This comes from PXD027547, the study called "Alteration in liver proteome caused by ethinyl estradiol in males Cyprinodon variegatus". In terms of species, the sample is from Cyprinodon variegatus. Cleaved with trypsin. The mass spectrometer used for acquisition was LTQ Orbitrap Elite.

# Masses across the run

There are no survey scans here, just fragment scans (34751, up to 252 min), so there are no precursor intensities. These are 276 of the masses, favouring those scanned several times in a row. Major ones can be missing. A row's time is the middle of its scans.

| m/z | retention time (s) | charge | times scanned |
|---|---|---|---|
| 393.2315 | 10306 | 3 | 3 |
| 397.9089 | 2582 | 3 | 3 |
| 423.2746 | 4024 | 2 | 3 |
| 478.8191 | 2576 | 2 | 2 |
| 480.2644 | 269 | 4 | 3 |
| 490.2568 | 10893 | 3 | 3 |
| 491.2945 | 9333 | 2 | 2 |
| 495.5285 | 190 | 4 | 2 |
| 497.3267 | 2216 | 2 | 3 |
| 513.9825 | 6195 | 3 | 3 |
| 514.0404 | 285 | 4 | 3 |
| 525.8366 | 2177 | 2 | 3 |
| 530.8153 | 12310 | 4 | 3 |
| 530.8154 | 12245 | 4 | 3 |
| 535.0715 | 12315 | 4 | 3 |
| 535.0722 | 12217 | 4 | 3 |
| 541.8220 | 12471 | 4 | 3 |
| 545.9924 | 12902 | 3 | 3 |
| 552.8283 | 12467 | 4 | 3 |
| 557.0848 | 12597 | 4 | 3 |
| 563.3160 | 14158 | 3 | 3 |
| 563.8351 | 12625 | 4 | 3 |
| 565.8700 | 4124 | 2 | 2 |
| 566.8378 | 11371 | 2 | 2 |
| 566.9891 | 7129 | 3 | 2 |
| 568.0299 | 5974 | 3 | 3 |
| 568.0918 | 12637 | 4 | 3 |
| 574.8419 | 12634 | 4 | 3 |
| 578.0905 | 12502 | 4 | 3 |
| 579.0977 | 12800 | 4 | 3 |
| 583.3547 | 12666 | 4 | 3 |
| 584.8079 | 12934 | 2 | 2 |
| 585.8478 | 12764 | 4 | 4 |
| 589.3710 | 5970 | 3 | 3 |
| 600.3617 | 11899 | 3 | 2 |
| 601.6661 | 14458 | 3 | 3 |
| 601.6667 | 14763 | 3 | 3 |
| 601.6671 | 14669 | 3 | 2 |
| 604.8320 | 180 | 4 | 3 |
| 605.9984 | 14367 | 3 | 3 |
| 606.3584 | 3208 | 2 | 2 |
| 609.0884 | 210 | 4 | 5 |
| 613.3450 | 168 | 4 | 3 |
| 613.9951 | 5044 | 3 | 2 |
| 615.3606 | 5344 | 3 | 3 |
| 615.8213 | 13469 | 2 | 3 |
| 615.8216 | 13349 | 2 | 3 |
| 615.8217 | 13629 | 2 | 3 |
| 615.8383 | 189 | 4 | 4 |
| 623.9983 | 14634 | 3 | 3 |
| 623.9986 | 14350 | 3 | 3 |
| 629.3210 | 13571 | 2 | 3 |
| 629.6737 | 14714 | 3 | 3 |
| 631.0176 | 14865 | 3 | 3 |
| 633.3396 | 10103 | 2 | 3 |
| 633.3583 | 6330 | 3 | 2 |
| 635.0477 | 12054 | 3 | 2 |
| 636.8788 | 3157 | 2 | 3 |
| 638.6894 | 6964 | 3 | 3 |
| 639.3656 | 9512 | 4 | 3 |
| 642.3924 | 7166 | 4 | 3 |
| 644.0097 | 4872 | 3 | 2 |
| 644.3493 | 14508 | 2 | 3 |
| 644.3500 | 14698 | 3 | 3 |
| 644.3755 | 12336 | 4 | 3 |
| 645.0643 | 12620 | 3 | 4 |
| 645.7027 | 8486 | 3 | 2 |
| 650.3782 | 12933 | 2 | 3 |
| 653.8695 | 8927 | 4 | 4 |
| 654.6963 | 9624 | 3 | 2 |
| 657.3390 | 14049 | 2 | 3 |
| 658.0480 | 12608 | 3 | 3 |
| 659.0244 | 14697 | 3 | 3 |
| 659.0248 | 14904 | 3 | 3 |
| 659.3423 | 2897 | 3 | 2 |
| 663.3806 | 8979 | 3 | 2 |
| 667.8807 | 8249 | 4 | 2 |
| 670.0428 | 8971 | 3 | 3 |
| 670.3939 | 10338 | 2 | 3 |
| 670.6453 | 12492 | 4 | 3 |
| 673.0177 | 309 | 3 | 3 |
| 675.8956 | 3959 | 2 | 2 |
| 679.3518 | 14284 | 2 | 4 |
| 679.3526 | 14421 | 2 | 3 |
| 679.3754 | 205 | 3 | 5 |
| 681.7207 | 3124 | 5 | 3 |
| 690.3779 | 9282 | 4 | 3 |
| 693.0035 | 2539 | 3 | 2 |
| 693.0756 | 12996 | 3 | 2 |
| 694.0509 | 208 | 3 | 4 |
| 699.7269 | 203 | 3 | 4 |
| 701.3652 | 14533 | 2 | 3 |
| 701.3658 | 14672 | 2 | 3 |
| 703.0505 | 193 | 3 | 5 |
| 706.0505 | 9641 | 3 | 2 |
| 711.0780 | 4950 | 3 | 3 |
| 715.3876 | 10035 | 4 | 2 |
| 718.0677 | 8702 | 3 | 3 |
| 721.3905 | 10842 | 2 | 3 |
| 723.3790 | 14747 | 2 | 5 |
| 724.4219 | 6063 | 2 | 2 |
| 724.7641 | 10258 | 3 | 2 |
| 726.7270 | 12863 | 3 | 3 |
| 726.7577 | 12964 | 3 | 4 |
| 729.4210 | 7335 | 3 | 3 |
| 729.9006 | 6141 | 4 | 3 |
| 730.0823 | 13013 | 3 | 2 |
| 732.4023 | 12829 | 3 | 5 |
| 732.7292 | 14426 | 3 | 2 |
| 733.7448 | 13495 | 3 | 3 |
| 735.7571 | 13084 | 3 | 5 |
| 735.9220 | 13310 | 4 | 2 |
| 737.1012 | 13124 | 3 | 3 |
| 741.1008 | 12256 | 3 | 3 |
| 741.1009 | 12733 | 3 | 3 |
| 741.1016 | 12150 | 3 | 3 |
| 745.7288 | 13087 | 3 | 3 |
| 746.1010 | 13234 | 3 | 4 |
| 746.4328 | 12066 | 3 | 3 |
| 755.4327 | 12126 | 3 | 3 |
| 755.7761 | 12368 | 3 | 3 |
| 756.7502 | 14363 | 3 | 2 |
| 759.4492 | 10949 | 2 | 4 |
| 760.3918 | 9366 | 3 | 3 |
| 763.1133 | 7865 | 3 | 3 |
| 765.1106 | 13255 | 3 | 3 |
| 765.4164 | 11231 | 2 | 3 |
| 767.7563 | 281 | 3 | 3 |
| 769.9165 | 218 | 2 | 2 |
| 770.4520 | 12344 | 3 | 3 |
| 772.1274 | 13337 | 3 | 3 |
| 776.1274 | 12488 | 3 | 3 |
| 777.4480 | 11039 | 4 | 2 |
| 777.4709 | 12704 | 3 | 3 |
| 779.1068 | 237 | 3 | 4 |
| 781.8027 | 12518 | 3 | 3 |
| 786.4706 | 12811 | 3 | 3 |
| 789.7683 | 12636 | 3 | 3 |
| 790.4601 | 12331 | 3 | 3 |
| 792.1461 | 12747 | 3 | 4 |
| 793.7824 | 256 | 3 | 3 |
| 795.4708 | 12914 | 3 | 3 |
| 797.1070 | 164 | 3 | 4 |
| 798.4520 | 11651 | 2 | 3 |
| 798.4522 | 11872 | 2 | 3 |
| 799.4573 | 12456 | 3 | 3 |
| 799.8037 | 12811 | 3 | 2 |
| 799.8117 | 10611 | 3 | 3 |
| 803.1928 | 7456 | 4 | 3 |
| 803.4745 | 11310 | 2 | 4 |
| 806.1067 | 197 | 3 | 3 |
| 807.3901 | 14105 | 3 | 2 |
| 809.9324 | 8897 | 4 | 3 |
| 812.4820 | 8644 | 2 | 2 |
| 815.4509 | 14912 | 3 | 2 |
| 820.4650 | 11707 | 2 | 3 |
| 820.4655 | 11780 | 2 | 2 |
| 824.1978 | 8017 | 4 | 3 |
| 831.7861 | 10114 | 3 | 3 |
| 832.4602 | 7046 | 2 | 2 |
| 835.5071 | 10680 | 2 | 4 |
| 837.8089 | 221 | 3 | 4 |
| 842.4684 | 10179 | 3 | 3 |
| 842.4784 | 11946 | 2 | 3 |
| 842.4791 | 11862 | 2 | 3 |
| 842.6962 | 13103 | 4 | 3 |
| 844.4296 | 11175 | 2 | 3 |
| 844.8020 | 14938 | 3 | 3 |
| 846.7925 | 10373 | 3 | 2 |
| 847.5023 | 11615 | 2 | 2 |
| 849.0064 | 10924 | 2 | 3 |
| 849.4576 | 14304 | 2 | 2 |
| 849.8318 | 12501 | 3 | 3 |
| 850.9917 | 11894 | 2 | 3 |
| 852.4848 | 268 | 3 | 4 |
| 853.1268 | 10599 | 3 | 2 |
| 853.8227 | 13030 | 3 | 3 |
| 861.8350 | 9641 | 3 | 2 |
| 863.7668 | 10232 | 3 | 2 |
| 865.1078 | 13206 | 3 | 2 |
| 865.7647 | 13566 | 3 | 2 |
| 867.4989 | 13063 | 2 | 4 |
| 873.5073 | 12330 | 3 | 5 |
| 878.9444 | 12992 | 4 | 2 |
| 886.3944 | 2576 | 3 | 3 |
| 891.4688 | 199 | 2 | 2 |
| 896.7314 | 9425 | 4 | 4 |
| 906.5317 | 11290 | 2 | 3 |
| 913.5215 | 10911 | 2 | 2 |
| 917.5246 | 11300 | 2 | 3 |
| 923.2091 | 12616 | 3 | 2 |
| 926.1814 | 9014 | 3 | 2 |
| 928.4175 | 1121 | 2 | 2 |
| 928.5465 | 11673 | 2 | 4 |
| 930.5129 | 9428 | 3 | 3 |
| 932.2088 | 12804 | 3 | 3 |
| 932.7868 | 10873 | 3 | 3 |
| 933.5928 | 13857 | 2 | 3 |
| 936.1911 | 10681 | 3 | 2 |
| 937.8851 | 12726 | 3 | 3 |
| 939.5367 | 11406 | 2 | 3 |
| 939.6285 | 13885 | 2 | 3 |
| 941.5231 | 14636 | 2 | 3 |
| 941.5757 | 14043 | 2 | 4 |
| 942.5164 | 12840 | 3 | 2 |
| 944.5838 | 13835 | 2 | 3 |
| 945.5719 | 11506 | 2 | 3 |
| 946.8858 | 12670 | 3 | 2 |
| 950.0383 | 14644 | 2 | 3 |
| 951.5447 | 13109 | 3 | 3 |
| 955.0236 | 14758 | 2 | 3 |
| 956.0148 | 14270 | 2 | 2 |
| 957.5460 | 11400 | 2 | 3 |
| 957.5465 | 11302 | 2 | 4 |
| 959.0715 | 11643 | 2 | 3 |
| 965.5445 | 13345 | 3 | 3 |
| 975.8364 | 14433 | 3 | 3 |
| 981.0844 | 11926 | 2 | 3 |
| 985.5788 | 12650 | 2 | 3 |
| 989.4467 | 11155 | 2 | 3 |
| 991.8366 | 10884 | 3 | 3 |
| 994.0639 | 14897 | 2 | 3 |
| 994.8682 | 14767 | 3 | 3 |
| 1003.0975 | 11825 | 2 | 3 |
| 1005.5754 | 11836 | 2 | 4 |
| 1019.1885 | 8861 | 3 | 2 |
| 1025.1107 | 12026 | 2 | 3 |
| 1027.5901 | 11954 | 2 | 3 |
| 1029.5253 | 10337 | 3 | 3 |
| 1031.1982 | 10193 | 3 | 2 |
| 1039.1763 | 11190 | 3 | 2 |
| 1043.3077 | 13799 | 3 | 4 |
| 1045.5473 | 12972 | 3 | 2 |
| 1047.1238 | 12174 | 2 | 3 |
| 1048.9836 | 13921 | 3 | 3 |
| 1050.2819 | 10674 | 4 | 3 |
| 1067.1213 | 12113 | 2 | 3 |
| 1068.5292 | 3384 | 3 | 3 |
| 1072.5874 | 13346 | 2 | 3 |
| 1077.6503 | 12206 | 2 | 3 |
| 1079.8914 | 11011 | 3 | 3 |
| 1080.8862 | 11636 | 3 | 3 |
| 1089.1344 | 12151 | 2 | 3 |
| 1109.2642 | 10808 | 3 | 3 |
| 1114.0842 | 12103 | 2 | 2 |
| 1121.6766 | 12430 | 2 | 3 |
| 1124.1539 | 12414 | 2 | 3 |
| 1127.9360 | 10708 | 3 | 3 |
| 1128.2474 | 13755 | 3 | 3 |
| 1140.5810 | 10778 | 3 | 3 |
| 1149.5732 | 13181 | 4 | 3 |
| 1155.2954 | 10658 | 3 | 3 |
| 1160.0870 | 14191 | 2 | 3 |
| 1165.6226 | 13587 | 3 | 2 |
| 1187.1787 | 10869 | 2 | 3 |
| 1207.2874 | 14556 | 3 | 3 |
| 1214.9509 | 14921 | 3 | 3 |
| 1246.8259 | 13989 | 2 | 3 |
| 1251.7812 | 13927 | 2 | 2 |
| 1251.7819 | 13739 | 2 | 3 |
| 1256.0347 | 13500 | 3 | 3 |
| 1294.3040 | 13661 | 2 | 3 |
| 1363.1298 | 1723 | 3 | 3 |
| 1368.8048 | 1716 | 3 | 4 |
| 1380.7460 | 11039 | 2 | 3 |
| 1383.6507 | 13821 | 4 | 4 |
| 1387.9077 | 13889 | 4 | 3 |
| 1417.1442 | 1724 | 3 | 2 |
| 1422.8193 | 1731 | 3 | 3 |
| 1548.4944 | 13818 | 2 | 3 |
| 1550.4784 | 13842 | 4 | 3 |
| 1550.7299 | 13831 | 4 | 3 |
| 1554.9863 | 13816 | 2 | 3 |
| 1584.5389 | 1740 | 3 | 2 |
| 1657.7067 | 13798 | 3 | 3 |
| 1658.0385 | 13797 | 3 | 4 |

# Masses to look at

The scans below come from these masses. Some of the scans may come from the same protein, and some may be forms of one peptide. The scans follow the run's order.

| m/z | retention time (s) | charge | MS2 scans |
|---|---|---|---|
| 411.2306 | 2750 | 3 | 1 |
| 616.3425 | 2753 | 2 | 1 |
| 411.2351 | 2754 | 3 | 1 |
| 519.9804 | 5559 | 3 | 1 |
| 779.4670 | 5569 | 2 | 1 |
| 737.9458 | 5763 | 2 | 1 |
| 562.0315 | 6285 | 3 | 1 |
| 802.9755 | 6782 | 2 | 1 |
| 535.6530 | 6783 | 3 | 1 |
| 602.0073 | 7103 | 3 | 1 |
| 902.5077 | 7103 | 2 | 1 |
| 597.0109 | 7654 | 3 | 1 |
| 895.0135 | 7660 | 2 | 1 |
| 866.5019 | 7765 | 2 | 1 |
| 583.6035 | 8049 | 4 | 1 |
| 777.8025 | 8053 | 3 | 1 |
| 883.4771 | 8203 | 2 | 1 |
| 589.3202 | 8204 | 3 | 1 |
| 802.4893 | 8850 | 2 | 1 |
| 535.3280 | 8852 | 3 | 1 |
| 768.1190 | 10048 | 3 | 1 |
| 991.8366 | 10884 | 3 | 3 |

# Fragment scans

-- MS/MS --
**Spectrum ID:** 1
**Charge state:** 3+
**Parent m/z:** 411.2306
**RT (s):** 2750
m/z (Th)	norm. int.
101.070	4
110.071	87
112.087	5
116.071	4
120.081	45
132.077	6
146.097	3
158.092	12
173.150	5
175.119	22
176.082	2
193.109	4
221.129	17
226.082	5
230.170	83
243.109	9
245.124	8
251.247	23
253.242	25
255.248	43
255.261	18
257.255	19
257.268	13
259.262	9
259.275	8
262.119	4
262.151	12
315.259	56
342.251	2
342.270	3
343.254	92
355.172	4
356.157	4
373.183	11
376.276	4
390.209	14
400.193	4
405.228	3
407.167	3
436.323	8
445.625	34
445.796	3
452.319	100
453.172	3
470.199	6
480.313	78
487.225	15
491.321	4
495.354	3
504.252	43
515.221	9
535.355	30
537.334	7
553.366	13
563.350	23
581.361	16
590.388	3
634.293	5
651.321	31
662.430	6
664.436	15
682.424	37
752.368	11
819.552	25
Assigned peaks: {"175.119": "y_1+ +R", "262.151": "y_2+ +S", "390.209": "y_3+ +Q", "504.252": "y_4+ +N", "651.321": "y_5+ +F", "752.368": "y_6+ +T", "343.254": "b_1+ +(tmt)-I", "480.313": "b_2+ +H", "581.361": "b_3+ +T", "158.092": "y_1-NH3+", "245.124": "y_2-NH3+", "373.183": "y_3-NH3+", "487.225": "y_4-NH3+", "634.293": "y_5-NH3+", "563.350": "b_3-H2O+", "315.259": "a_1+", "452.319": "a_2+", "553.366": "a_3+", "405.228": "precursor-H2O+++", "243.109": "int(NQ)", "262.119": "int(FN)", "101.070": "imm Q", "110.071": "imm H", "112.087": "imm R-NH3", "120.081": "imm F", "230.170": "whole tag"}
Putative peptide: (tmt)-IHTFNQSR
Probability correct: 0.99

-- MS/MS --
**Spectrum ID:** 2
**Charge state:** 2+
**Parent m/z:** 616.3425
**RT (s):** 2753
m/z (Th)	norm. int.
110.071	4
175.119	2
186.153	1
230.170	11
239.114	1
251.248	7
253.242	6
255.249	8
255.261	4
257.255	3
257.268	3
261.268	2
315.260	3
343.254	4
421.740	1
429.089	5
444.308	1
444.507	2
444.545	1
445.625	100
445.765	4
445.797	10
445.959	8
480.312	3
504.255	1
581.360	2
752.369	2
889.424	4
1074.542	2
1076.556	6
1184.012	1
Same neutral mass as scan 1, in a different charge state and at about the same time. Recurring here: scan 1's b_1+, b_2+, b_3+, y_1+, y_4+ and y_6+.
Assigned peaks: {"175.119": "y_1+ +R", "504.255": "y_4+ +NQS", "752.369": "y_6+ +TF", "889.424": "y_7+ +H", "343.254": "b_1+ +(tmt)-I", "480.312": "b_2+ +H", "581.360": "b_3+ +T", "421.740": "b_5++ +FN", "315.260": "a_1+", "110.071": "imm H", "230.170": "whole tag"}
Putative peptide: (tmt)-IHTFNQSR
Probability correct: 0.90

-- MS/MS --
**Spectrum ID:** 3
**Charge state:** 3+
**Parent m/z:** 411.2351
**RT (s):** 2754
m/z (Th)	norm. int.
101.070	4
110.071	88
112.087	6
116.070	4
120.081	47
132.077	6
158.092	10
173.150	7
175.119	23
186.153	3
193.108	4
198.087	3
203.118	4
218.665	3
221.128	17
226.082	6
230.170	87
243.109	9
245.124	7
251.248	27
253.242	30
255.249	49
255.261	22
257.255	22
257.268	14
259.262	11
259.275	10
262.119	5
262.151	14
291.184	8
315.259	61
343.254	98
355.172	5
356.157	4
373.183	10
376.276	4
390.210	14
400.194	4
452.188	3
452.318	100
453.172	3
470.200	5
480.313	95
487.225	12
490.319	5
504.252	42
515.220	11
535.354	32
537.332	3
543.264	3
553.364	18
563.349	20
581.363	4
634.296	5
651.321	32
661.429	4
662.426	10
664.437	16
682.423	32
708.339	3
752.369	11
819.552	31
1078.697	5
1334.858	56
The same neutral mass as scan 2, at another charge and at about the same time. Shared peaks include scan 2's b_1+, b_2+, b_3+, y_1+, y_4+ and y_6+.
Assigned peaks: {"175.119": "y_1+ +R", "262.151": "y_2+ +S", "390.210": "y_3+ +Q", "504.252": "y_4+ +N", "651.321": "y_5+ +F", "752.369": "y_6+ +T", "343.254": "b_1+ +(tmt)-I", "480.313": "b_2+ +H", "581.363": "b_3+ +T", "291.184": "b_3++", "158.092": "y_1-NH3+", "245.124": "y_2-NH3+", "373.183": "y_3-NH3+", "487.225": "y_4-NH3+", "634.296": "y_5-NH3+", "563.349": "b_3-H2O+", "315.259": "a_1+", "452.318": "a_2+", "553.364": "a_3+", "243.109": "int(NQ)", "262.119": "int(FN)", "101.070": "imm Q", "110.071": "imm H", "112.087": "imm R-NH3", "120.081": "imm F", "230.170": "whole tag"}
Putative peptide: (tmt)-IHTFNQSR
Probability correct: 0.90

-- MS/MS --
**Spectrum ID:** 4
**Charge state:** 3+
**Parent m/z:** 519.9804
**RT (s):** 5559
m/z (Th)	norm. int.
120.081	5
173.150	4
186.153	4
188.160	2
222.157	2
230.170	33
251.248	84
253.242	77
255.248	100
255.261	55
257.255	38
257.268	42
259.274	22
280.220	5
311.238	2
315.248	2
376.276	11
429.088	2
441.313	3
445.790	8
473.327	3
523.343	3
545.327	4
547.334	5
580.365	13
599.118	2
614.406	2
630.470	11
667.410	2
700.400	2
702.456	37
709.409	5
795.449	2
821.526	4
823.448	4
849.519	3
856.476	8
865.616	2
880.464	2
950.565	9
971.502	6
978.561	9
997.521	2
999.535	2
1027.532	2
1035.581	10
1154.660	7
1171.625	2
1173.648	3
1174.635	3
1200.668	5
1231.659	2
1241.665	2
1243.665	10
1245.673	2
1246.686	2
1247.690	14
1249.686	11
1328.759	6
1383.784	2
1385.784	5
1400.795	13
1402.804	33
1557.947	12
Assigned peaks: {"376.276": "y_1+ +K(tmt)", "523.343": "y_2+ +F", "580.365": "y_3+ +G", "709.409": "y_4+ +E", "856.476": "y_5+ +F", "971.502": "y_6+ +D", "702.456": "b_2+ +(tmt)-K(tmt)D", "849.519": "b_3+ +F", "978.561": "b_4+ +E", "1035.581": "b_5+ +G", "821.526": "a_3+", "950.565": "a_4+", "120.081": "imm F", "230.170": "whole tag"}
Putative peptide: (tmt)-K(tmt)DFEGFK(tmt)
Probability correct: 0.90

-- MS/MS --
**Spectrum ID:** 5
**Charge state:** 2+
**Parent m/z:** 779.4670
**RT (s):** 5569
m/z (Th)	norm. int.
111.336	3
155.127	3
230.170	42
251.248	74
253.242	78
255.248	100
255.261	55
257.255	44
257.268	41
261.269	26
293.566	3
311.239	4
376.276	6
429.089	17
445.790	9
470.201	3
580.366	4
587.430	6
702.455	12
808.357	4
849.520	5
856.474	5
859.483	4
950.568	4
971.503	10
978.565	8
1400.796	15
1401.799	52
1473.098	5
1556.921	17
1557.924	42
The same neutral mass as scan 4, in a different charge state and at about the same time. Shared peaks include scan 4's b_2+, b_3+, b_4+, y_1+, y_3+, y_5+ and y_6+.
Assigned peaks: {"376.276": "y_1+ +K(tmt)", "580.366": "y_3+ +GF", "856.474": "y_5+ +FE", "971.503": "y_6+ +D", "587.430": "b_1+ +(tmt)-K(tmt)", "702.455": "b_2+ +D", "849.520": "b_3+ +F", "978.565": "b_4+ +E", "950.568": "a_4+", "1557.924": "precursor+", "230.170": "whole tag"}
Putative peptide: (tmt)-K(tmt)DFEGFK(tmt)
Probability correct: 0.90

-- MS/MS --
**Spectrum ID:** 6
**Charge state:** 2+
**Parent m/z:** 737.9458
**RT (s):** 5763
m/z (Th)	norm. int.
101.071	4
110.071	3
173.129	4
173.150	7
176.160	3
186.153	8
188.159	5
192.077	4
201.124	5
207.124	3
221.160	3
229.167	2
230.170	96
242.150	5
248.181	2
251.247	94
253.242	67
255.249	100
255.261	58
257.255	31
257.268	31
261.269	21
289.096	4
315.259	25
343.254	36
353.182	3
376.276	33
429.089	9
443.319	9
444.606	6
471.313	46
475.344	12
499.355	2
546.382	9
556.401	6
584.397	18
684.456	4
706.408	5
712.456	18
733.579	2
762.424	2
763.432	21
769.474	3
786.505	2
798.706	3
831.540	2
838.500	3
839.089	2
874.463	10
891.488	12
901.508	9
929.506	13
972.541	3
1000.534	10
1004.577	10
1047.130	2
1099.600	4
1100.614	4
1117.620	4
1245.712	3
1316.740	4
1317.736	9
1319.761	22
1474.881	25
Assigned peaks: {"376.276": "y_1+ +K(tmt)", "475.344": "y_2+ +V", "546.382": "y_3+ +A", "706.408": "y_4+ +C(cam)", "763.432": "y_5+ +G", "891.488": "y_6+ +Q", "1004.577": "y_7+ +L", "343.254": "b_1+ +(tmt)-L", "471.313": "b_2+ +Q", "584.397": "b_3+ +L", "712.456": "b_4+ +Q", "769.474": "b_5+ +G", "929.506": "b_6+ +C(cam)", "1000.534": "b_7+ +A", "874.463": "y_6-NH3+", "315.259": "a_1+", "443.319": "a_2+", "556.401": "a_3+", "684.456": "a_4+", "901.508": "a_6+", "1474.881": "precursor+", "289.096": "int(GC(cam)A)", "101.071": "imm Q", "230.170": "whole tag"}
Putative peptide: (tmt)-LQLQGC(cam)AVK(tmt)
Probability correct: 0.99

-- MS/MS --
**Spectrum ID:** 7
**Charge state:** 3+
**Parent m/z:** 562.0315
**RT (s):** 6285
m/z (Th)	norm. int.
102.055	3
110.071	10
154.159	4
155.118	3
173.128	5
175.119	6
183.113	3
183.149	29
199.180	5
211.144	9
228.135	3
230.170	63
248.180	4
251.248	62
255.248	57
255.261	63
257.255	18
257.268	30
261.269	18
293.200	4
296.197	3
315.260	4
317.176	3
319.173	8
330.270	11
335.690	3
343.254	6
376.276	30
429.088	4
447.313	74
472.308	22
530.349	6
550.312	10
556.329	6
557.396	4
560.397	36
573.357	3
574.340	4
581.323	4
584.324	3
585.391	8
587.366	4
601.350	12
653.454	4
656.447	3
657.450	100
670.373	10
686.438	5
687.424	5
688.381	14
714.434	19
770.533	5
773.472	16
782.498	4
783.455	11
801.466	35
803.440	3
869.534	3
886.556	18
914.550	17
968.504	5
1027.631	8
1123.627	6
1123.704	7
Assigned peaks: {"376.276": "y_1+ +K(tmt)", "447.313": "y_2+ +A", "560.397": "y_3+ +I", "657.450": "y_4+ +P", "770.533": "y_5+ +L", "228.135": "b_2+ +IN", "585.391": "b_3+ +K(tmt)", "293.200": "b_3++", "714.434": "b_4+ +E", "801.466": "b_5+ +S", "914.550": "b_6+ +L", "1027.631": "b_7+ +L", "783.455": "b_5-H2O+", "557.396": "a_3+", "686.438": "a_4+", "773.472": "a_5+", "886.556": "a_6+", "556.329": "int(K(tmt)ES-H2O)", "574.340": "int(K(tmt)ES)", "601.350": "int(NK(tmt)E)", "687.424": "int(K(tmt)ESL)", "688.381": "int(NK(tmt)ES)", "102.055": "imm E", "230.170": "whole tag"}
Putative peptide: INK(tmt)ESLLPIAK(tmt)
Probability correct: 0.99

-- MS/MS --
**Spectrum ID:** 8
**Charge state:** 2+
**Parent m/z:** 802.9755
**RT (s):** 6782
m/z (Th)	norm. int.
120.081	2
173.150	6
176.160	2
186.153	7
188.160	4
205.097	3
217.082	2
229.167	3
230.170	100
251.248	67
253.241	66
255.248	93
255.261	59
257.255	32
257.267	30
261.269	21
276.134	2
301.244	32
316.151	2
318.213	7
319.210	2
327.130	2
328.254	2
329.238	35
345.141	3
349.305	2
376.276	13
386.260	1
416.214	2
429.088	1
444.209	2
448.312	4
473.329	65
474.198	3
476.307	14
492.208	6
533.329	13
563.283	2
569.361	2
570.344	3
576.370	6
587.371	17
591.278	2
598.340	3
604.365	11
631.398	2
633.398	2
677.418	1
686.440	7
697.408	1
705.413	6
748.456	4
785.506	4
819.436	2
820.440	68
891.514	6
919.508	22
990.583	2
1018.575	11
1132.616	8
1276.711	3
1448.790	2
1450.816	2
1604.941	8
Assigned peaks: {"376.276": "y_1+ +K(tmt)", "473.329": "y_2+ +P", "587.371": "y_3+ +N", "686.440": "y_4+ +V", "785.506": "y_5+ +V", "1276.711": "y_10+", "329.238": "b_1+ +(tmt)-V", "476.307": "b_2+ +F", "533.329": "b_3+ +G", "604.365": "b_4+ +A", "705.413": "b_5+ +T", "820.440": "b_6+ +D", "919.508": "b_7+ +V", "1018.575": "b_8+ +V", "1132.616": "b_9+ +N", "569.361": "y_3-H2O+", "570.344": "y_3-NH3+", "301.244": "a_1+", "448.312": "a_2+", "576.370": "a_4+", "677.418": "a_5+", "891.514": "a_7+", "990.583": "a_8+", "1604.941": "precursor+", "276.134": "int(FGA)", "316.151": "int(TDV)", "345.141": "int(GATD)", "120.081": "imm F", "230.170": "whole tag"}
Putative peptide: (tmt)-VFGATDVVNPK(tmt)
Probability correct: 0.99

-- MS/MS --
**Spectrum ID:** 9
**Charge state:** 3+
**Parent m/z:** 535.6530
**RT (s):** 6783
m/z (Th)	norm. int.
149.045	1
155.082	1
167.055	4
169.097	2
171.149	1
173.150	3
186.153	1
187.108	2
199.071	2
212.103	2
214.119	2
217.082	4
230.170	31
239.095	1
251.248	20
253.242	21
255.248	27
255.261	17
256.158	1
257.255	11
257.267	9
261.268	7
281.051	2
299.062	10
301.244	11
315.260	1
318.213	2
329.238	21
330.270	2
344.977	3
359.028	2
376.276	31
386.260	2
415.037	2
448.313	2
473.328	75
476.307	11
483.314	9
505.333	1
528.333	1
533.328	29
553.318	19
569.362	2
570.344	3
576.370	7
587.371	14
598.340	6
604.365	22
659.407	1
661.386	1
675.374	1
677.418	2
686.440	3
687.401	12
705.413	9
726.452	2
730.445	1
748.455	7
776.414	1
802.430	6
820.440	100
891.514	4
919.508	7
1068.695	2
The same neutral mass as scan 8, in a different charge state and at about the same time. Recurring here: scan 8's b_4+, b_5+, b_6+, b_7+, y_1+, y_2+, y_3+ and y_4+.
Assigned peaks: {"376.276": "y_1+ +K(tmt)", "473.328": "y_2+ +P", "587.371": "y_3+ +N", "686.440": "y_4+ +V", "329.238": "b_1+ +(tmt)-V", "476.307": "b_2+ +F", "533.328": "b_3+ +G", "604.365": "b_4+ +A", "705.413": "b_5+ +T", "820.440": "b_6+ +D", "919.508": "b_7+ +V", "569.362": "y_3-H2O+", "570.344": "y_3-NH3+", "687.401": "b_5-H2O+", "802.430": "b_6-H2O+", "301.244": "a_1+", "448.313": "a_2+", "505.333": "a_3+", "576.370": "a_4+", "677.418": "a_5+", "891.514": "a_7+", "199.071": "int(TD-H2O)", "212.103": "int(NP)", "214.119": "int(VN)", "217.082": "int(TD)", "230.170": "whole tag"}
Putative peptide: (tmt)-VFGATDVVNPK(tmt)
Probability correct: 0.99

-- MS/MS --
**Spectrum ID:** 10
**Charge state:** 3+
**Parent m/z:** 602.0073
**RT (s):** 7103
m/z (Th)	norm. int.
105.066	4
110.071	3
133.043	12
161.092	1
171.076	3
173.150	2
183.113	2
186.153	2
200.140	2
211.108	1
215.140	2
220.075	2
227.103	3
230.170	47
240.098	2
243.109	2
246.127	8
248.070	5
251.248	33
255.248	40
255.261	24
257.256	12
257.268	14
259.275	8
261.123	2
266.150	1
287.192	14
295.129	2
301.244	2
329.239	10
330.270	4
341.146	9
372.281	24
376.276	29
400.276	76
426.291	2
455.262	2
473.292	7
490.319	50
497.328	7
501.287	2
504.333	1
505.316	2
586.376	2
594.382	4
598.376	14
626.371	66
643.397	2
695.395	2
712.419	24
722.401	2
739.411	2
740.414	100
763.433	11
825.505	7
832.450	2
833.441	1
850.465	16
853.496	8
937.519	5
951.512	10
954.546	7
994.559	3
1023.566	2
Assigned peaks: {"376.276": "y_1+ +K(tmt)", "490.319": "y_2+ +N", "763.433": "y_4+ +C(cam)L", "850.465": "y_5+ +S", "951.512": "y_6+ +T", "287.192": "b_1+ +(tmt)-G", "400.276": "b_2+ +L", "497.328": "b_3+ +P", "626.371": "b_4+ +E", "740.414": "b_5+ +N", "853.496": "b_6+ +I", "954.546": "b_7+ +T", "473.292": "y_2-NH3+", "586.376": "y_3-NH3+", "832.450": "y_5-H2O+", "833.441": "y_5-NH3+", "722.401": "b_5-H2O+", "937.519": "b_7-NH3+", "1023.566": "b_8-H2O+", "372.281": "a_2+", "598.376": "a_4+", "712.419": "a_5+", "825.505": "a_6+", "215.140": "int(IT)", "220.075": "int(SC(cam)-CO)", "227.103": "int(PE)", "248.070": "int(SC(cam))", "341.146": "int(PEN)", "133.043": "imm C(cam)", "230.170": "whole tag"}
Putative peptide: (tmt)-GLPENITSC(cam)LNK(tmt)
Probability correct: 0.99

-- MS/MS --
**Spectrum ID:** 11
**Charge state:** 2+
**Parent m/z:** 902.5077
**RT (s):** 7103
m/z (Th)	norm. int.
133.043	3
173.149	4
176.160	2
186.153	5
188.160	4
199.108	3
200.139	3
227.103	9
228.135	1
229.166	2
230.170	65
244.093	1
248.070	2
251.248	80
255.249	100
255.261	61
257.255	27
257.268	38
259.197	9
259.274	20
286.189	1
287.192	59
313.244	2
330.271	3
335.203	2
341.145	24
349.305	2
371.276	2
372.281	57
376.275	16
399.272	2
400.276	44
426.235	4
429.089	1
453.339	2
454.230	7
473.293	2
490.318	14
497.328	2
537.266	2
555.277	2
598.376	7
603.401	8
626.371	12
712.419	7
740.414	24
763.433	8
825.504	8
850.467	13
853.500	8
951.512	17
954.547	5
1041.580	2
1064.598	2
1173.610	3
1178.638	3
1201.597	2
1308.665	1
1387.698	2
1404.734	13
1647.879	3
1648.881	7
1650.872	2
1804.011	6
Same neutral mass as scan 10, in a different charge state and at about the same time. Recurring here: scan 10's b_5+, b_6+, b_7+, y_1+, y_2+, y_4+, y_5+ and y_6+.
Assigned peaks: {"376.275": "y_1+ +K(tmt)", "490.318": "y_2+ +N", "603.401": "y_3+ +L", "763.433": "y_4+ +C(cam)", "850.467": "y_5+ +S", "951.512": "y_6+ +T", "1064.598": "y_7+ +I", "1178.638": "y_8+ +N", "1404.734": "y_10+ +PE", "287.192": "b_1+ +(tmt)-G", "400.276": "b_2+ +L", "497.328": "b_3+ +P", "626.371": "b_4+ +E", "740.414": "b_5+ +N", "853.500": "b_6+ +I", "954.547": "b_7+ +T", "1041.580": "b_8+ +S", "1201.597": "b_9+ +C(cam)", "473.293": "y_2-NH3+", "1387.698": "y_10-NH3+", "259.197": "a_1+", "372.281": "a_2+", "598.376": "a_4+", "712.419": "a_5+", "825.504": "a_6+", "1173.610": "a_9+", "1804.011": "precursor+", "341.145": "int(PEN)", "454.230": "int(LPEN)", "555.277": "int(PENIT)", "133.043": "imm C(cam)", "230.170": "whole tag"}
Putative peptide: (tmt)-GLPENITSC(cam)LNK(tmt)
Probability correct: 0.99

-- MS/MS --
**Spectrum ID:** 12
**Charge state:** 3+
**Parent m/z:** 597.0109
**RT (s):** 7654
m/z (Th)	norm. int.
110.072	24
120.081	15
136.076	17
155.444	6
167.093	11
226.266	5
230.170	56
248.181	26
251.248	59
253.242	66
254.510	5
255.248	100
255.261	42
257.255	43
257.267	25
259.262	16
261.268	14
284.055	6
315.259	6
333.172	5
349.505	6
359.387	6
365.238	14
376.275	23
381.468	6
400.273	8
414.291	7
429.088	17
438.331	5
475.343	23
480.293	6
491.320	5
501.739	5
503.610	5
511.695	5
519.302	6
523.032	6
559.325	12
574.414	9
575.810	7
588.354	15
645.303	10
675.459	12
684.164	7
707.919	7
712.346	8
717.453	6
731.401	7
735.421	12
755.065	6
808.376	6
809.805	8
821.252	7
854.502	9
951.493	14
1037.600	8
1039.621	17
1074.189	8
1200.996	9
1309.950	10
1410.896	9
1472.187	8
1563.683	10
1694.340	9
Assigned peaks: {"376.275": "y_1+ +K(tmt)", "475.343": "y_2+ +V", "574.414": "y_3+ +V", "675.459": "y_4+ +T", "400.273": "b_2+ +(tmt)-GI", "588.354": "b_4+ +ST", "735.421": "b_5+ +F", "951.493": "b_7+ +SE", "120.081": "imm F", "136.076": "imm Y", "230.170": "whole tag"}
Putative peptide: (tmt)-GISTFSEYTVVK(tmt)
Probability correct: 0.99

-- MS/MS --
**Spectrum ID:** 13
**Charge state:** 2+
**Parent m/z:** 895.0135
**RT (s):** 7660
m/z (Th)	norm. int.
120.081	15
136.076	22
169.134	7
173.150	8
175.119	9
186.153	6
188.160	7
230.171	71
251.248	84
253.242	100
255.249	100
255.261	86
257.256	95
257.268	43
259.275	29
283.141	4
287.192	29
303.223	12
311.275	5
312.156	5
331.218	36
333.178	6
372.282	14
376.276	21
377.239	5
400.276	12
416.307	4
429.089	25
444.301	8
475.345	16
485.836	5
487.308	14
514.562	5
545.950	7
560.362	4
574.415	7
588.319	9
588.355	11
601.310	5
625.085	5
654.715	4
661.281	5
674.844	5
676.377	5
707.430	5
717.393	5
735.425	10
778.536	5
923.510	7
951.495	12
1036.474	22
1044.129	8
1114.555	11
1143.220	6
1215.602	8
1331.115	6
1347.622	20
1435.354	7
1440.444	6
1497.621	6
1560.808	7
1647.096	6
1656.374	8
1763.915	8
Same neutral mass as scan 12, in a different charge state and at about the same time. Recurring here: that scan's b_2+, b_4+, b_5+, b_7+, y_1+, y_2+ and y_3+.
Assigned peaks: {"376.276": "y_1+ +K(tmt)", "475.345": "y_2+ +V", "574.415": "y_3+ +V", "287.192": "b_1+ +(tmt)-G", "400.276": "b_2+ +I", "487.308": "b_3+ +S", "588.355": "b_4+ +T", "735.425": "b_5+ +F", "951.495": "b_7+ +SE", "1114.555": "b_8+ +Y", "1215.602": "b_9+ +T", "372.282": "a_2+", "560.362": "a_4+", "707.430": "a_5+", "923.510": "a_7+", "120.081": "imm F", "136.076": "imm Y", "230.171": "whole tag"}
Putative peptide: (tmt)-GISTFSEYTVVK(tmt)
Probability correct: 0.99

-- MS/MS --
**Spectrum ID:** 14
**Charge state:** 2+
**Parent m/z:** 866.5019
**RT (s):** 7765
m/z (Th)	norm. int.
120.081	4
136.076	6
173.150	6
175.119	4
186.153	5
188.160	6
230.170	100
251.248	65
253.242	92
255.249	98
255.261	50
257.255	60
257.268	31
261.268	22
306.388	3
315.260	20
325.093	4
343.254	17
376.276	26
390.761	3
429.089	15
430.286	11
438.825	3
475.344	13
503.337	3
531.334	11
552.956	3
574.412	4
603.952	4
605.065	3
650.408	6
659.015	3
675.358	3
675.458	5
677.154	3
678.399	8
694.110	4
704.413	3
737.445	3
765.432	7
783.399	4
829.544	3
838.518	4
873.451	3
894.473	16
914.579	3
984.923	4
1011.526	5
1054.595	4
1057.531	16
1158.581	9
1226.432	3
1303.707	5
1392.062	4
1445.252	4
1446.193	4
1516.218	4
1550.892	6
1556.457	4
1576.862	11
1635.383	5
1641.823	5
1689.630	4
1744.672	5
Compared with scan 12, the neutral mass is about 57.02 Da lighter. Shared peaks include scan 12's y_1+, y_2+, y_3+ and y_4+. Moved by the same mass: scan 12's b_2+ to 343.254 (b_1+ here), b_4+ to 531.334 (b_3+ here), b_5+ to 678.399 (b_4+ here), b_7+ to 894.473 (b_6+ here).
Assigned peaks: {"376.276": "y_1+ +K(tmt)", "475.344": "y_2+ +V", "574.412": "y_3+ +V", "675.458": "y_4+ +T", "838.518": "y_5+ +Y", "1054.595": "y_7+ +SE", "343.254": "b_1+ +(tmt)-I", "430.286": "b_2+ +S", "531.334": "b_3+ +T", "678.399": "b_4+ +F", "765.432": "b_5+ +S", "894.473": "b_6+ +E", "1057.531": "b_7+ +Y", "1158.581": "b_8+ +T", "315.260": "a_1+", "503.337": "a_3+", "650.408": "a_4+", "120.081": "imm F", "136.076": "imm Y", "230.170": "whole tag"}
Putative peptide: (tmt)-ISTFSEYTVVK(tmt)
Probability correct: 0.99

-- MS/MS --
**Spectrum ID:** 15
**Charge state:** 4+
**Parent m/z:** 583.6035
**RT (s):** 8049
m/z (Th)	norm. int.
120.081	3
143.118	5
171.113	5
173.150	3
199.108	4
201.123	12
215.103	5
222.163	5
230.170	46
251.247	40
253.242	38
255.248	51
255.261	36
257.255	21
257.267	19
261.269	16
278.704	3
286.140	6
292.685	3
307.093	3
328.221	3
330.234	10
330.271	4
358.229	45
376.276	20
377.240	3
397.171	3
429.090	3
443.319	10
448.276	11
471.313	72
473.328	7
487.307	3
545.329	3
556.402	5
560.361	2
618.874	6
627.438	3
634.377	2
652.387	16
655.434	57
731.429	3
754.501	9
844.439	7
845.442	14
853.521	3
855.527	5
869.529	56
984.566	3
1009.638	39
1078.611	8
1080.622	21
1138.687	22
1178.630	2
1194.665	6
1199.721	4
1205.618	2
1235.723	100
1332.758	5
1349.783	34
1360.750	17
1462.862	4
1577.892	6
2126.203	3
Assigned peaks: {"376.276": "y_1+ +K(tmt)", "652.387": "y_3+ +FE", "1009.638": "y_4+ +K(tmt)", "1138.687": "y_5+ +E", "1349.783": "y_7+ +NP", "1462.862": "y_8+ +I", "1577.892": "y_9+ +D", "358.229": "b_1+ +(tmt)-Q", "471.313": "b_2+ +I", "655.434": "b_4+ +IA", "754.501": "b_5+ +V", "869.529": "b_6+ +D", "487.307": "y_2-H2O+", "634.377": "y_3-H2O+", "1332.758": "y_7-NH3+", "330.234": "a_1+", "443.319": "a_2+", "556.402": "a_3+", "627.438": "a_4+", "143.118": "int(AV-CO)", "171.113": "int(AV)", "215.103": "int(VD)", "286.140": "int(AVD)", "731.429": "int(PEK(tmt)F)", "120.081": "imm F", "230.170": "whole tag"}
Putative peptide: (tmt)-QIIAVDINPEK(tmt)FEK(tmt)
Probability correct: 0.99

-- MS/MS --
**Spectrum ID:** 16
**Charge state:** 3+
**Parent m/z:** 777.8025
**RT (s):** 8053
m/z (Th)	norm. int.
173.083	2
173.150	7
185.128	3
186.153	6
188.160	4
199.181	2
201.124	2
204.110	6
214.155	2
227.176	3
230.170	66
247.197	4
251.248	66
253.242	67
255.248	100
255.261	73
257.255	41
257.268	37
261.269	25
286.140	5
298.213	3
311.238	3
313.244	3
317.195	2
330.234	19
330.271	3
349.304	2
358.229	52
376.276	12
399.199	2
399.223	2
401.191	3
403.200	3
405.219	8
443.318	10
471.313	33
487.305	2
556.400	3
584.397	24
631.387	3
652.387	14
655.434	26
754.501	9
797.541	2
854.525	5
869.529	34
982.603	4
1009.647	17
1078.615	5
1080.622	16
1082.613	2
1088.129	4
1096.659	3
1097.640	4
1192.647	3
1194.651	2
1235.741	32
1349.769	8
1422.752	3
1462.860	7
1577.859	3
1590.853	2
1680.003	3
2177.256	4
Same neutral mass as scan 15, in a different charge state and at about the same time. Recurring here: scan 15's b_2+, b_4+, b_5+, b_6+, y_1+, y_3+, y_4+ and y_8+.
Assigned peaks: {"376.276": "y_1+ +K(tmt)", "652.387": "y_3+ +FE", "1009.647": "y_4+ +K(tmt)", "1235.741": "y_6+ +PE", "1462.860": "y_8+ +IN", "358.229": "b_1+ +(tmt)-Q", "471.313": "b_2+ +I", "584.397": "b_3+ +I", "655.434": "b_4+ +A", "754.501": "b_5+ +V", "869.529": "b_6+ +D", "1096.659": "b_8+ +IN", "1680.003": "b_11+ +PEK(tmt)", "487.305": "y_2-H2O+", "330.234": "a_1+", "443.318": "a_2+", "556.400": "a_3+", "286.140": "int(AVD)", "298.213": "int(IIA)", "399.223": "int(IAVD)", "230.170": "whole tag"}
Putative peptide: (tmt)-QIIAVDINPEK(tmt)FEK(tmt)
Probability correct: 0.99

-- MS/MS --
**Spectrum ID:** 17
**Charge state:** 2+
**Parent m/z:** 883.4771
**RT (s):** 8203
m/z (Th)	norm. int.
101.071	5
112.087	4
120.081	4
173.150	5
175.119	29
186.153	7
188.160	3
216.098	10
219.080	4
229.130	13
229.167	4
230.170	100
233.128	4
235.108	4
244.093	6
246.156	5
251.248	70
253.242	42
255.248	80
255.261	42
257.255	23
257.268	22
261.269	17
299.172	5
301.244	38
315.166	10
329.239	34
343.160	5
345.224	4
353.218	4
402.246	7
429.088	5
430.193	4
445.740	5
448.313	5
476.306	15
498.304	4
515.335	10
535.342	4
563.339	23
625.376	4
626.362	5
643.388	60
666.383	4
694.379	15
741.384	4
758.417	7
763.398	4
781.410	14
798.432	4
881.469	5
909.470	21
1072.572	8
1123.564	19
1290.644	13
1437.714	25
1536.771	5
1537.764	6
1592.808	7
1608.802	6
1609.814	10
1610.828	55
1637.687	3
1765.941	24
Assigned peaks: {"175.119": "y_1+ +R", "246.156": "y_2+ +A", "345.224": "y_3+ +V", "402.246": "y_4+ +G", "515.335": "y_5+ +L", "643.388": "y_6+ +Q", "758.417": "y_7+ +D", "1072.572": "y_10+ +SQV", "1290.644": "y_12+ +SM", "1437.714": "y_13+ +F", "329.239": "b_1+ +(tmt)-V", "476.306": "b_2+ +F", "563.339": "b_3+ +S", "694.379": "b_4+ +M", "781.410": "b_5+ +S", "909.470": "b_6+ +Q", "1123.564": "b_8+ +VD", "229.130": "y_2-NH3+", "498.304": "y_5-NH3+", "626.362": "y_6-NH3+", "741.384": "y_7-NH3+", "763.398": "b_5-H2O+", "301.244": "a_1+", "448.313": "a_2+", "535.342": "a_3+", "666.383": "a_4+", "881.469": "a_6+", "1765.941": "precursor+", "299.172": "int(QLG)", "315.166": "int(SQV)", "343.160": "int(QVD)", "430.193": "int(SQVD)", "101.071": "imm Q", "112.087": "imm R-NH3", "120.081": "imm F", "230.170": "whole tag"}
Putative peptide: (tmt)-VFSMSQVDQLGVAR
Probability correct: 0.99

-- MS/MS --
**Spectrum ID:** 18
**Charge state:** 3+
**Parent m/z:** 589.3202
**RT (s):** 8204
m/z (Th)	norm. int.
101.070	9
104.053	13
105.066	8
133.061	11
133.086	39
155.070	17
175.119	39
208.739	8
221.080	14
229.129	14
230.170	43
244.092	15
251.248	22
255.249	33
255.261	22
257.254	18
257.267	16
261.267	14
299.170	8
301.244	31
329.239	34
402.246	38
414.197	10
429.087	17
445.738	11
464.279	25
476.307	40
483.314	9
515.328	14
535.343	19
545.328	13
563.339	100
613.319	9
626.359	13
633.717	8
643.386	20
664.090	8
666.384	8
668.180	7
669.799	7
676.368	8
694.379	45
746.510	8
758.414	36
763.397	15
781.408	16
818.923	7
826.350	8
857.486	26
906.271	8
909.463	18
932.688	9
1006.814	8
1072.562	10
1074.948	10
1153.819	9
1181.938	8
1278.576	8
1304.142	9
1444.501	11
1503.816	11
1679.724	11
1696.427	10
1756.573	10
The same neutral mass as scan 17, in a different charge state and at about the same time. Shared peaks include that scan's b_5+, b_6+, y_1+, y_4+, y_5+, y_6+, y_7+ and y_10+.
Assigned peaks: {"175.119": "y_1+ +R", "402.246": "y_4+ +GVA", "515.328": "y_5+ +L", "643.386": "y_6+ +Q", "758.414": "y_7+ +D", "857.486": "y_8+ +V", "1072.562": "y_10+ +SQ", "329.239": "b_1+ +(tmt)-V", "476.307": "b_2+ +F", "563.339": "b_3+ +S", "694.379": "b_4+ +M", "781.408": "b_5+ +S", "909.463": "b_6+ +Q", "229.129": "y_2-NH3+", "626.359": "y_6-NH3+", "545.328": "b_3-H2O+", "676.368": "b_4-H2O+", "763.397": "b_5-H2O+", "301.244": "a_1+", "535.343": "a_3+", "666.384": "a_4+", "244.092": "int(DQ)", "299.170": "int(QLG)", "414.197": "int(DQLG)", "101.070": "imm Q", "104.053": "imm M", "230.170": "whole tag"}
Putative peptide: (tmt)-VFSMSQVDQLGVAR
Probability correct: 0.99

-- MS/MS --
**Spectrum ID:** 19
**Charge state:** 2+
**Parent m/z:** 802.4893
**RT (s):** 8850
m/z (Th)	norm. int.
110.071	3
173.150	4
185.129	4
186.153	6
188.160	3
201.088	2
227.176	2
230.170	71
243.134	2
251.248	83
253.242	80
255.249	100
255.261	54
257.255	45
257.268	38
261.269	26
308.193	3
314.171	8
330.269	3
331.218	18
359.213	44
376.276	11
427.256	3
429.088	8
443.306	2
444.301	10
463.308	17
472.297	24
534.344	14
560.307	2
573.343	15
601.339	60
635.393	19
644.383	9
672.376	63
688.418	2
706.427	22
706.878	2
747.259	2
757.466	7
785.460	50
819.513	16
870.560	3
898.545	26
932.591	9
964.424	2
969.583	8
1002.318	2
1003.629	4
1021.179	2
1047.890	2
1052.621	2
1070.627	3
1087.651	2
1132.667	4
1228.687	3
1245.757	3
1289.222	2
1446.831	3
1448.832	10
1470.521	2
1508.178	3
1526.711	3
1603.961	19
Assigned peaks: {"376.276": "y_1+ +K(tmt)", "463.308": "y_2+ +S", "534.344": "y_3+ +A", "635.393": "y_4+ +T", "706.427": "y_5+ +A", "819.513": "y_6+ +L", "932.591": "y_7+ +L", "1003.629": "y_8+ +A", "1132.667": "y_9+ +E", "1245.757": "y_10+ +L", "359.213": "b_1+ +(tmt)-E", "472.297": "b_2+ +L", "601.339": "b_3+ +E", "672.376": "b_4+ +A", "785.460": "b_5+ +L", "898.545": "b_6+ +L", "969.583": "b_7+ +A", "1070.627": "b_8+ +T", "1228.687": "b_10+ +AS", "688.418": "y_5-H2O+", "1052.621": "b_8-H2O+", "331.218": "a_1+", "444.301": "a_2+", "573.343": "a_3+", "644.383": "a_4+", "757.466": "a_5+", "1603.961": "precursor+", "185.129": "int(AL)", "201.088": "int(EA)", "227.176": "int(LL)", "243.134": "int(LE)", "314.171": "int(LEA)", "427.256": "int(LEAL)", "230.170": "whole tag"}
Putative peptide: (tmt)-ELEALLATASK(tmt)
Probability correct: 0.99

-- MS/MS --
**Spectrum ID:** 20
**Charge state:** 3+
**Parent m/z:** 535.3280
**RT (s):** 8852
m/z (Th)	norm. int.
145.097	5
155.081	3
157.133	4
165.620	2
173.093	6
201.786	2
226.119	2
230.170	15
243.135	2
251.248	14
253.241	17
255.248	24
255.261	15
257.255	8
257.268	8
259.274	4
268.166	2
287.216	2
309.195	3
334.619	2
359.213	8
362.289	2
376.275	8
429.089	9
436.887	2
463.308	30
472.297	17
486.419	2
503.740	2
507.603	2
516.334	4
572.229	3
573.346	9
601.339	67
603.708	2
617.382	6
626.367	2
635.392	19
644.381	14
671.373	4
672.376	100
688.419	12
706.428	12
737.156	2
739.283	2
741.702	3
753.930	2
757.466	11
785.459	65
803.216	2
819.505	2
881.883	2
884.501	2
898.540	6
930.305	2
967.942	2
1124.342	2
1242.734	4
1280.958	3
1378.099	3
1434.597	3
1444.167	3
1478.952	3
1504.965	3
The same neutral mass as scan 19, in a different charge state and at about the same time. The peaks in common include scan 19's b_4+, b_5+, b_6+, y_1+, y_2+, y_4+, y_5+ and y_6+.
Assigned peaks: {"376.275": "y_1+ +K(tmt)", "463.308": "y_2+ +S", "635.392": "y_4+ +TA", "706.428": "y_5+ +A", "819.505": "y_6+ +L", "359.213": "b_1+ +(tmt)-E", "472.297": "b_2+ +L", "601.339": "b_3+ +E", "672.376": "b_4+ +A", "785.459": "b_5+ +L", "898.540": "b_6+ +L", "516.334": "y_3-H2O+", "617.382": "y_4-H2O+", "309.195": "y_4-H2O++", "688.419": "y_5-H2O+", "573.346": "a_3+", "644.381": "a_4+", "757.466": "a_5+", "145.097": "int(AT-CO)", "155.081": "int(AT-H2O)", "173.093": "int(AT)", "243.135": "int(LE)", "230.170": "whole tag"}
Putative peptide: (tmt)-ELEALLATASK(tmt)
Probability correct: 0.99

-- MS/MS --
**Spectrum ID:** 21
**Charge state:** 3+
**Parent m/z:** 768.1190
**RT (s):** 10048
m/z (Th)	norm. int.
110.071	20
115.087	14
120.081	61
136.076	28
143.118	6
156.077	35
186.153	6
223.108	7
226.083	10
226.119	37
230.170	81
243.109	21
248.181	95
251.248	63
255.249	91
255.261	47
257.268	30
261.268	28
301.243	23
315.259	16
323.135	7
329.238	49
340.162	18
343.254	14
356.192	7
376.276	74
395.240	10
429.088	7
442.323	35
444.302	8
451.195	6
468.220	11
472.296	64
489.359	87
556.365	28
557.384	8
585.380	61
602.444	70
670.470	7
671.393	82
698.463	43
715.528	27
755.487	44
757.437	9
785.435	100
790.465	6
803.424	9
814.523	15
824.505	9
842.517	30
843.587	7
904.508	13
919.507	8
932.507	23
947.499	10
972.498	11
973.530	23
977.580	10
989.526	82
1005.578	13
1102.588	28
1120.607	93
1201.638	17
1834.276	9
Assigned peaks: {"376.276": "y_1+ +K(tmt)", "489.359": "y_2+ +I", "602.444": "y_3+ +I", "715.528": "y_4+ +L", "843.587": "y_5+ +Q", "343.254": "b_1+ +(tmt)-I", "472.296": "b_2+ +E", "585.380": "b_3+ +L", "698.463": "b_4+ +L", "755.487": "b_5+ +G", "842.517": "b_6+ +S", "1005.578": "b_7+ +Y", "1120.607": "b_8+ +D", "824.505": "b_6-H2O+", "1102.588": "b_8-H2O+", "315.259": "a_1+", "444.302": "a_2+", "557.384": "a_3+", "670.470": "a_4+", "814.523": "a_6+", "977.580": "a_7+", "340.162": "int(PQN)", "356.192": "int(NQL)", "468.220": "int(PQNQ)", "136.076": "imm Y", "230.170": "whole tag"}
Putative peptide: (tmt)-IELLGSYDPQNQLIIK(tmt)
Probability correct: 0.99

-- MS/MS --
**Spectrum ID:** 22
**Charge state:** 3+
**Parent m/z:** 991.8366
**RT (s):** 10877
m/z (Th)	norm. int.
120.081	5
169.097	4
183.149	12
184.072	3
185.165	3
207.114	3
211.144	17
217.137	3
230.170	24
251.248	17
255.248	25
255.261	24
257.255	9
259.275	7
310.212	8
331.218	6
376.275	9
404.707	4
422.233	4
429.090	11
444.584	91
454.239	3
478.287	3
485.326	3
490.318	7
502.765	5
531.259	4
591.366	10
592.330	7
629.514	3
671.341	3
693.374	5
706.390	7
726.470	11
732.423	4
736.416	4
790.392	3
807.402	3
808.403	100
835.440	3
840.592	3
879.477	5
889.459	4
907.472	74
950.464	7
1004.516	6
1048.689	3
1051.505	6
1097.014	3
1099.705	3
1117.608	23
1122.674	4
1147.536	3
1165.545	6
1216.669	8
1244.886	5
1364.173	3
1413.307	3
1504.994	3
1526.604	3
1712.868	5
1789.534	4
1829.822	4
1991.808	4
Assigned peaks: {"376.275": "y_1+ +K(tmt)", "490.318": "y_2+ +N", "591.366": "y_3+ +T", "706.390": "y_4+ +D", "835.440": "y_5+ +E", "950.464": "y_6+ +D", "1051.505": "y_7+ +T", "1165.545": "y_8+ +N", "331.218": "b_1+ +(tmt)-T", "478.287": "b_2+ +F", "592.330": "b_3+ +N", "693.374": "b_4+ +T", "808.403": "b_5+ +D", "907.472": "b_6+ +V", "1004.516": "b_7+ +P", "1117.608": "b_8+ +L", "1216.669": "b_9+ +V", "1147.536": "y_8-H2O+", "790.392": "b_5-H2O+", "889.459": "b_6-H2O+", "879.477": "a_6+", "183.149": "int(PL-CO)", "211.144": "int(PL)", "310.212": "int(VPL)", "120.081": "imm F", "230.170": "whole tag"}
Putative peptide: (tmt)-TFNTDVPLVLMNSFNTDEDTNK(tmt)
Probability correct: 0.99

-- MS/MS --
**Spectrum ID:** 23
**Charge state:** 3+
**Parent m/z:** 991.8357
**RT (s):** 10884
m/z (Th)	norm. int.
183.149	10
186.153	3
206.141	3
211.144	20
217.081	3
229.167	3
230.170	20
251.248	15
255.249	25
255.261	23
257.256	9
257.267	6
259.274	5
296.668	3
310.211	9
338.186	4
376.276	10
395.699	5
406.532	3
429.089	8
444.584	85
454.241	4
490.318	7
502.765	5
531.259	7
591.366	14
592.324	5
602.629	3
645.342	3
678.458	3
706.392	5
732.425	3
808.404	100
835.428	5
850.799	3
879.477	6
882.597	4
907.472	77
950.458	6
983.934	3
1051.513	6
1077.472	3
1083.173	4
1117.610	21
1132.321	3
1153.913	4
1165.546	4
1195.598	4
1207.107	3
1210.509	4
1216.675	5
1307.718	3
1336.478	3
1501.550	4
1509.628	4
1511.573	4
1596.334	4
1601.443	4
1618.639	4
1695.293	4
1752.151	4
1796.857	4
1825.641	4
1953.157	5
Same precursor as scan 22 and at about the same time. Shared peaks include that scan's y_1+, y_2+, y_3+, y_4+, y_5+, y_6+, y_7+ and y_8+.
Assigned peaks: {"376.276": "y_1+ +K(tmt)", "490.318": "y_2+ +N", "591.366": "y_3+ +T", "706.392": "y_4+ +D", "835.428": "y_5+ +E", "950.458": "y_6+ +D", "1051.513": "y_7+ +T", "1165.546": "y_8+ +N", "592.324": "b_3+ +(tmt)-TFN", "808.404": "b_5+ +TD", "907.472": "b_6+ +V", "1117.610": "b_8+ +PL", "1216.675": "b_9+ +V", "879.477": "a_6+", "183.149": "int(PL-CO)", "211.144": "int(PL)", "217.081": "int(TD)", "310.211": "int(VPL)", "230.170": "whole tag"}
Putative peptide: (tmt)-TFNTDVPLVLMNSFNTDEDTNK(tmt)
Probability correct: 0.99

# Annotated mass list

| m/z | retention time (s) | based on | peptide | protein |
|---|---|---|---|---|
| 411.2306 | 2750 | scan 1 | (tmt)-IHTFNQSR | UTP--glucose-1-phosphate uridylyltransferase (A0A3Q2D5E9) |
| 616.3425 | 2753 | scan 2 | (tmt)-IHTFNQSR | UTP--glucose-1-phosphate uridylyltransferase (A0A3Q2D5E9) |
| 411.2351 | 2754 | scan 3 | (tmt)-IHTFNQSR | UTP--glucose-1-phosphate uridylyltransferase (A0A3Q2D5E9) |
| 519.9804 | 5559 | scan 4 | (tmt)-K(tmt)DFEGFK(tmt) | UTP--glucose-1-phosphate uridylyltransferase (A0A3Q2D5E9) |
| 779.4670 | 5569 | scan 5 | (tmt)-K(tmt)DFEGFK(tmt) | UTP--glucose-1-phosphate uridylyltransferase (A0A3Q2D5E9) |
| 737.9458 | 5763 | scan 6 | (tmt)-LQLQGC(cam)AVK(tmt) | Arginase (A0A3Q2DDG9) |
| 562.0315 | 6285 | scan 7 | INK(tmt)ESLLPIAK(tmt) | UTP--glucose-1-phosphate uridylyltransferase (A0A3Q2D5E9) |
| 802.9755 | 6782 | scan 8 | (tmt)-VFGATDVVNPK(tmt) | Alcohol dehydrogenase 1-like (A0A3Q2GMJ4) |
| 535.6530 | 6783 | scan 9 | (tmt)-VFGATDVVNPK(tmt) | Alcohol dehydrogenase 1-like (A0A3Q2GMJ4) |
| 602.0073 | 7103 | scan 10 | (tmt)-GLPENITSC(cam)LNK(tmt) | UTP--glucose-1-phosphate uridylyltransferase (A0A3Q2D5E9) |
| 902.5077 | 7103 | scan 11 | (tmt)-GLPENITSC(cam)LNK(tmt) | UTP--glucose-1-phosphate uridylyltransferase (A0A3Q2D5E9) |
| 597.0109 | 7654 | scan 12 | (tmt)-GISTFSEYTVVK(tmt) | Alcohol dehydrogenase 1-like (A0A3Q2GMJ4) |
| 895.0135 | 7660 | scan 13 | (tmt)-GISTFSEYTVVK(tmt) | Alcohol dehydrogenase 1-like (A0A3Q2GMJ4) |
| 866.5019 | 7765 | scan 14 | (tmt)-ISTFSEYTVVK(tmt) | Alcohol dehydrogenase 1-like (A0A3Q2GMJ4) |
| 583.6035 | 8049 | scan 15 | (tmt)-QIIAVDINPEK(tmt)FEK(tmt) | Alcohol dehydrogenase 1-like (A0A3Q2GMJ4) |
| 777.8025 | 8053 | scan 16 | (tmt)-QIIAVDINPEK(tmt)FEK(tmt) | Alcohol dehydrogenase 1-like (A0A3Q2GMJ4) |
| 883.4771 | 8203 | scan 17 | (tmt)-VFSMSQVDQLGVAR | Arginase (A0A3Q2DDG9) |
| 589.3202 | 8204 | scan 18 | (tmt)-VFSMSQVDQLGVAR | Arginase (A0A3Q2DDG9) |
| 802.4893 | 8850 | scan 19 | (tmt)-ELEALLATASK(tmt) | UTP--glucose-1-phosphate uridylyltransferase (A0A3Q2D5E9) |
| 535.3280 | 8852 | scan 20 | (tmt)-ELEALLATASK(tmt) | UTP--glucose-1-phosphate uridylyltransferase (A0A3Q2D5E9) |
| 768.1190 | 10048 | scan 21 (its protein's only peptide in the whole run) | (tmt)-IELLGSYDPQNQLIIK(tmt) | Low molecular weight phosphotyrosine protein phosphatase (A0A3Q2EGH1) (rests on one peptide) |
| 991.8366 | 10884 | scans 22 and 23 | (tmt)-TFNTDVPLVLMNSFNTDEDTNK(tmt) | UTP--glucose-1-phosphate uridylyltransferase (A0A3Q2D5E9) |

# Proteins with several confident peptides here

- Scans 1, 2, 3, 4, 5, 7, 10, 11, 19, 20, 22 and 23: 6 peptides of UTP--glucose-1-phosphate uridylyltransferase (A0A3Q2D5E9). These scans cover residues 31-41, 49-55, 92-103, 148-169, 181-188 and 192-202 of its 504 residues.
- Scans 6, 17 and 18: 2 peptides of Arginase (A0A3Q2DDG9). These scans cover residues 73-81 and 230-243 of its 354 residues.
- Scans 8, 9, 12, 13, 14, 15 and 16: 4 peptides of Alcohol dehydrogenase 1-like (A0A3Q2GMJ4). These scans cover residues 143-154, 219-232 and 235-245 of its 348 residues.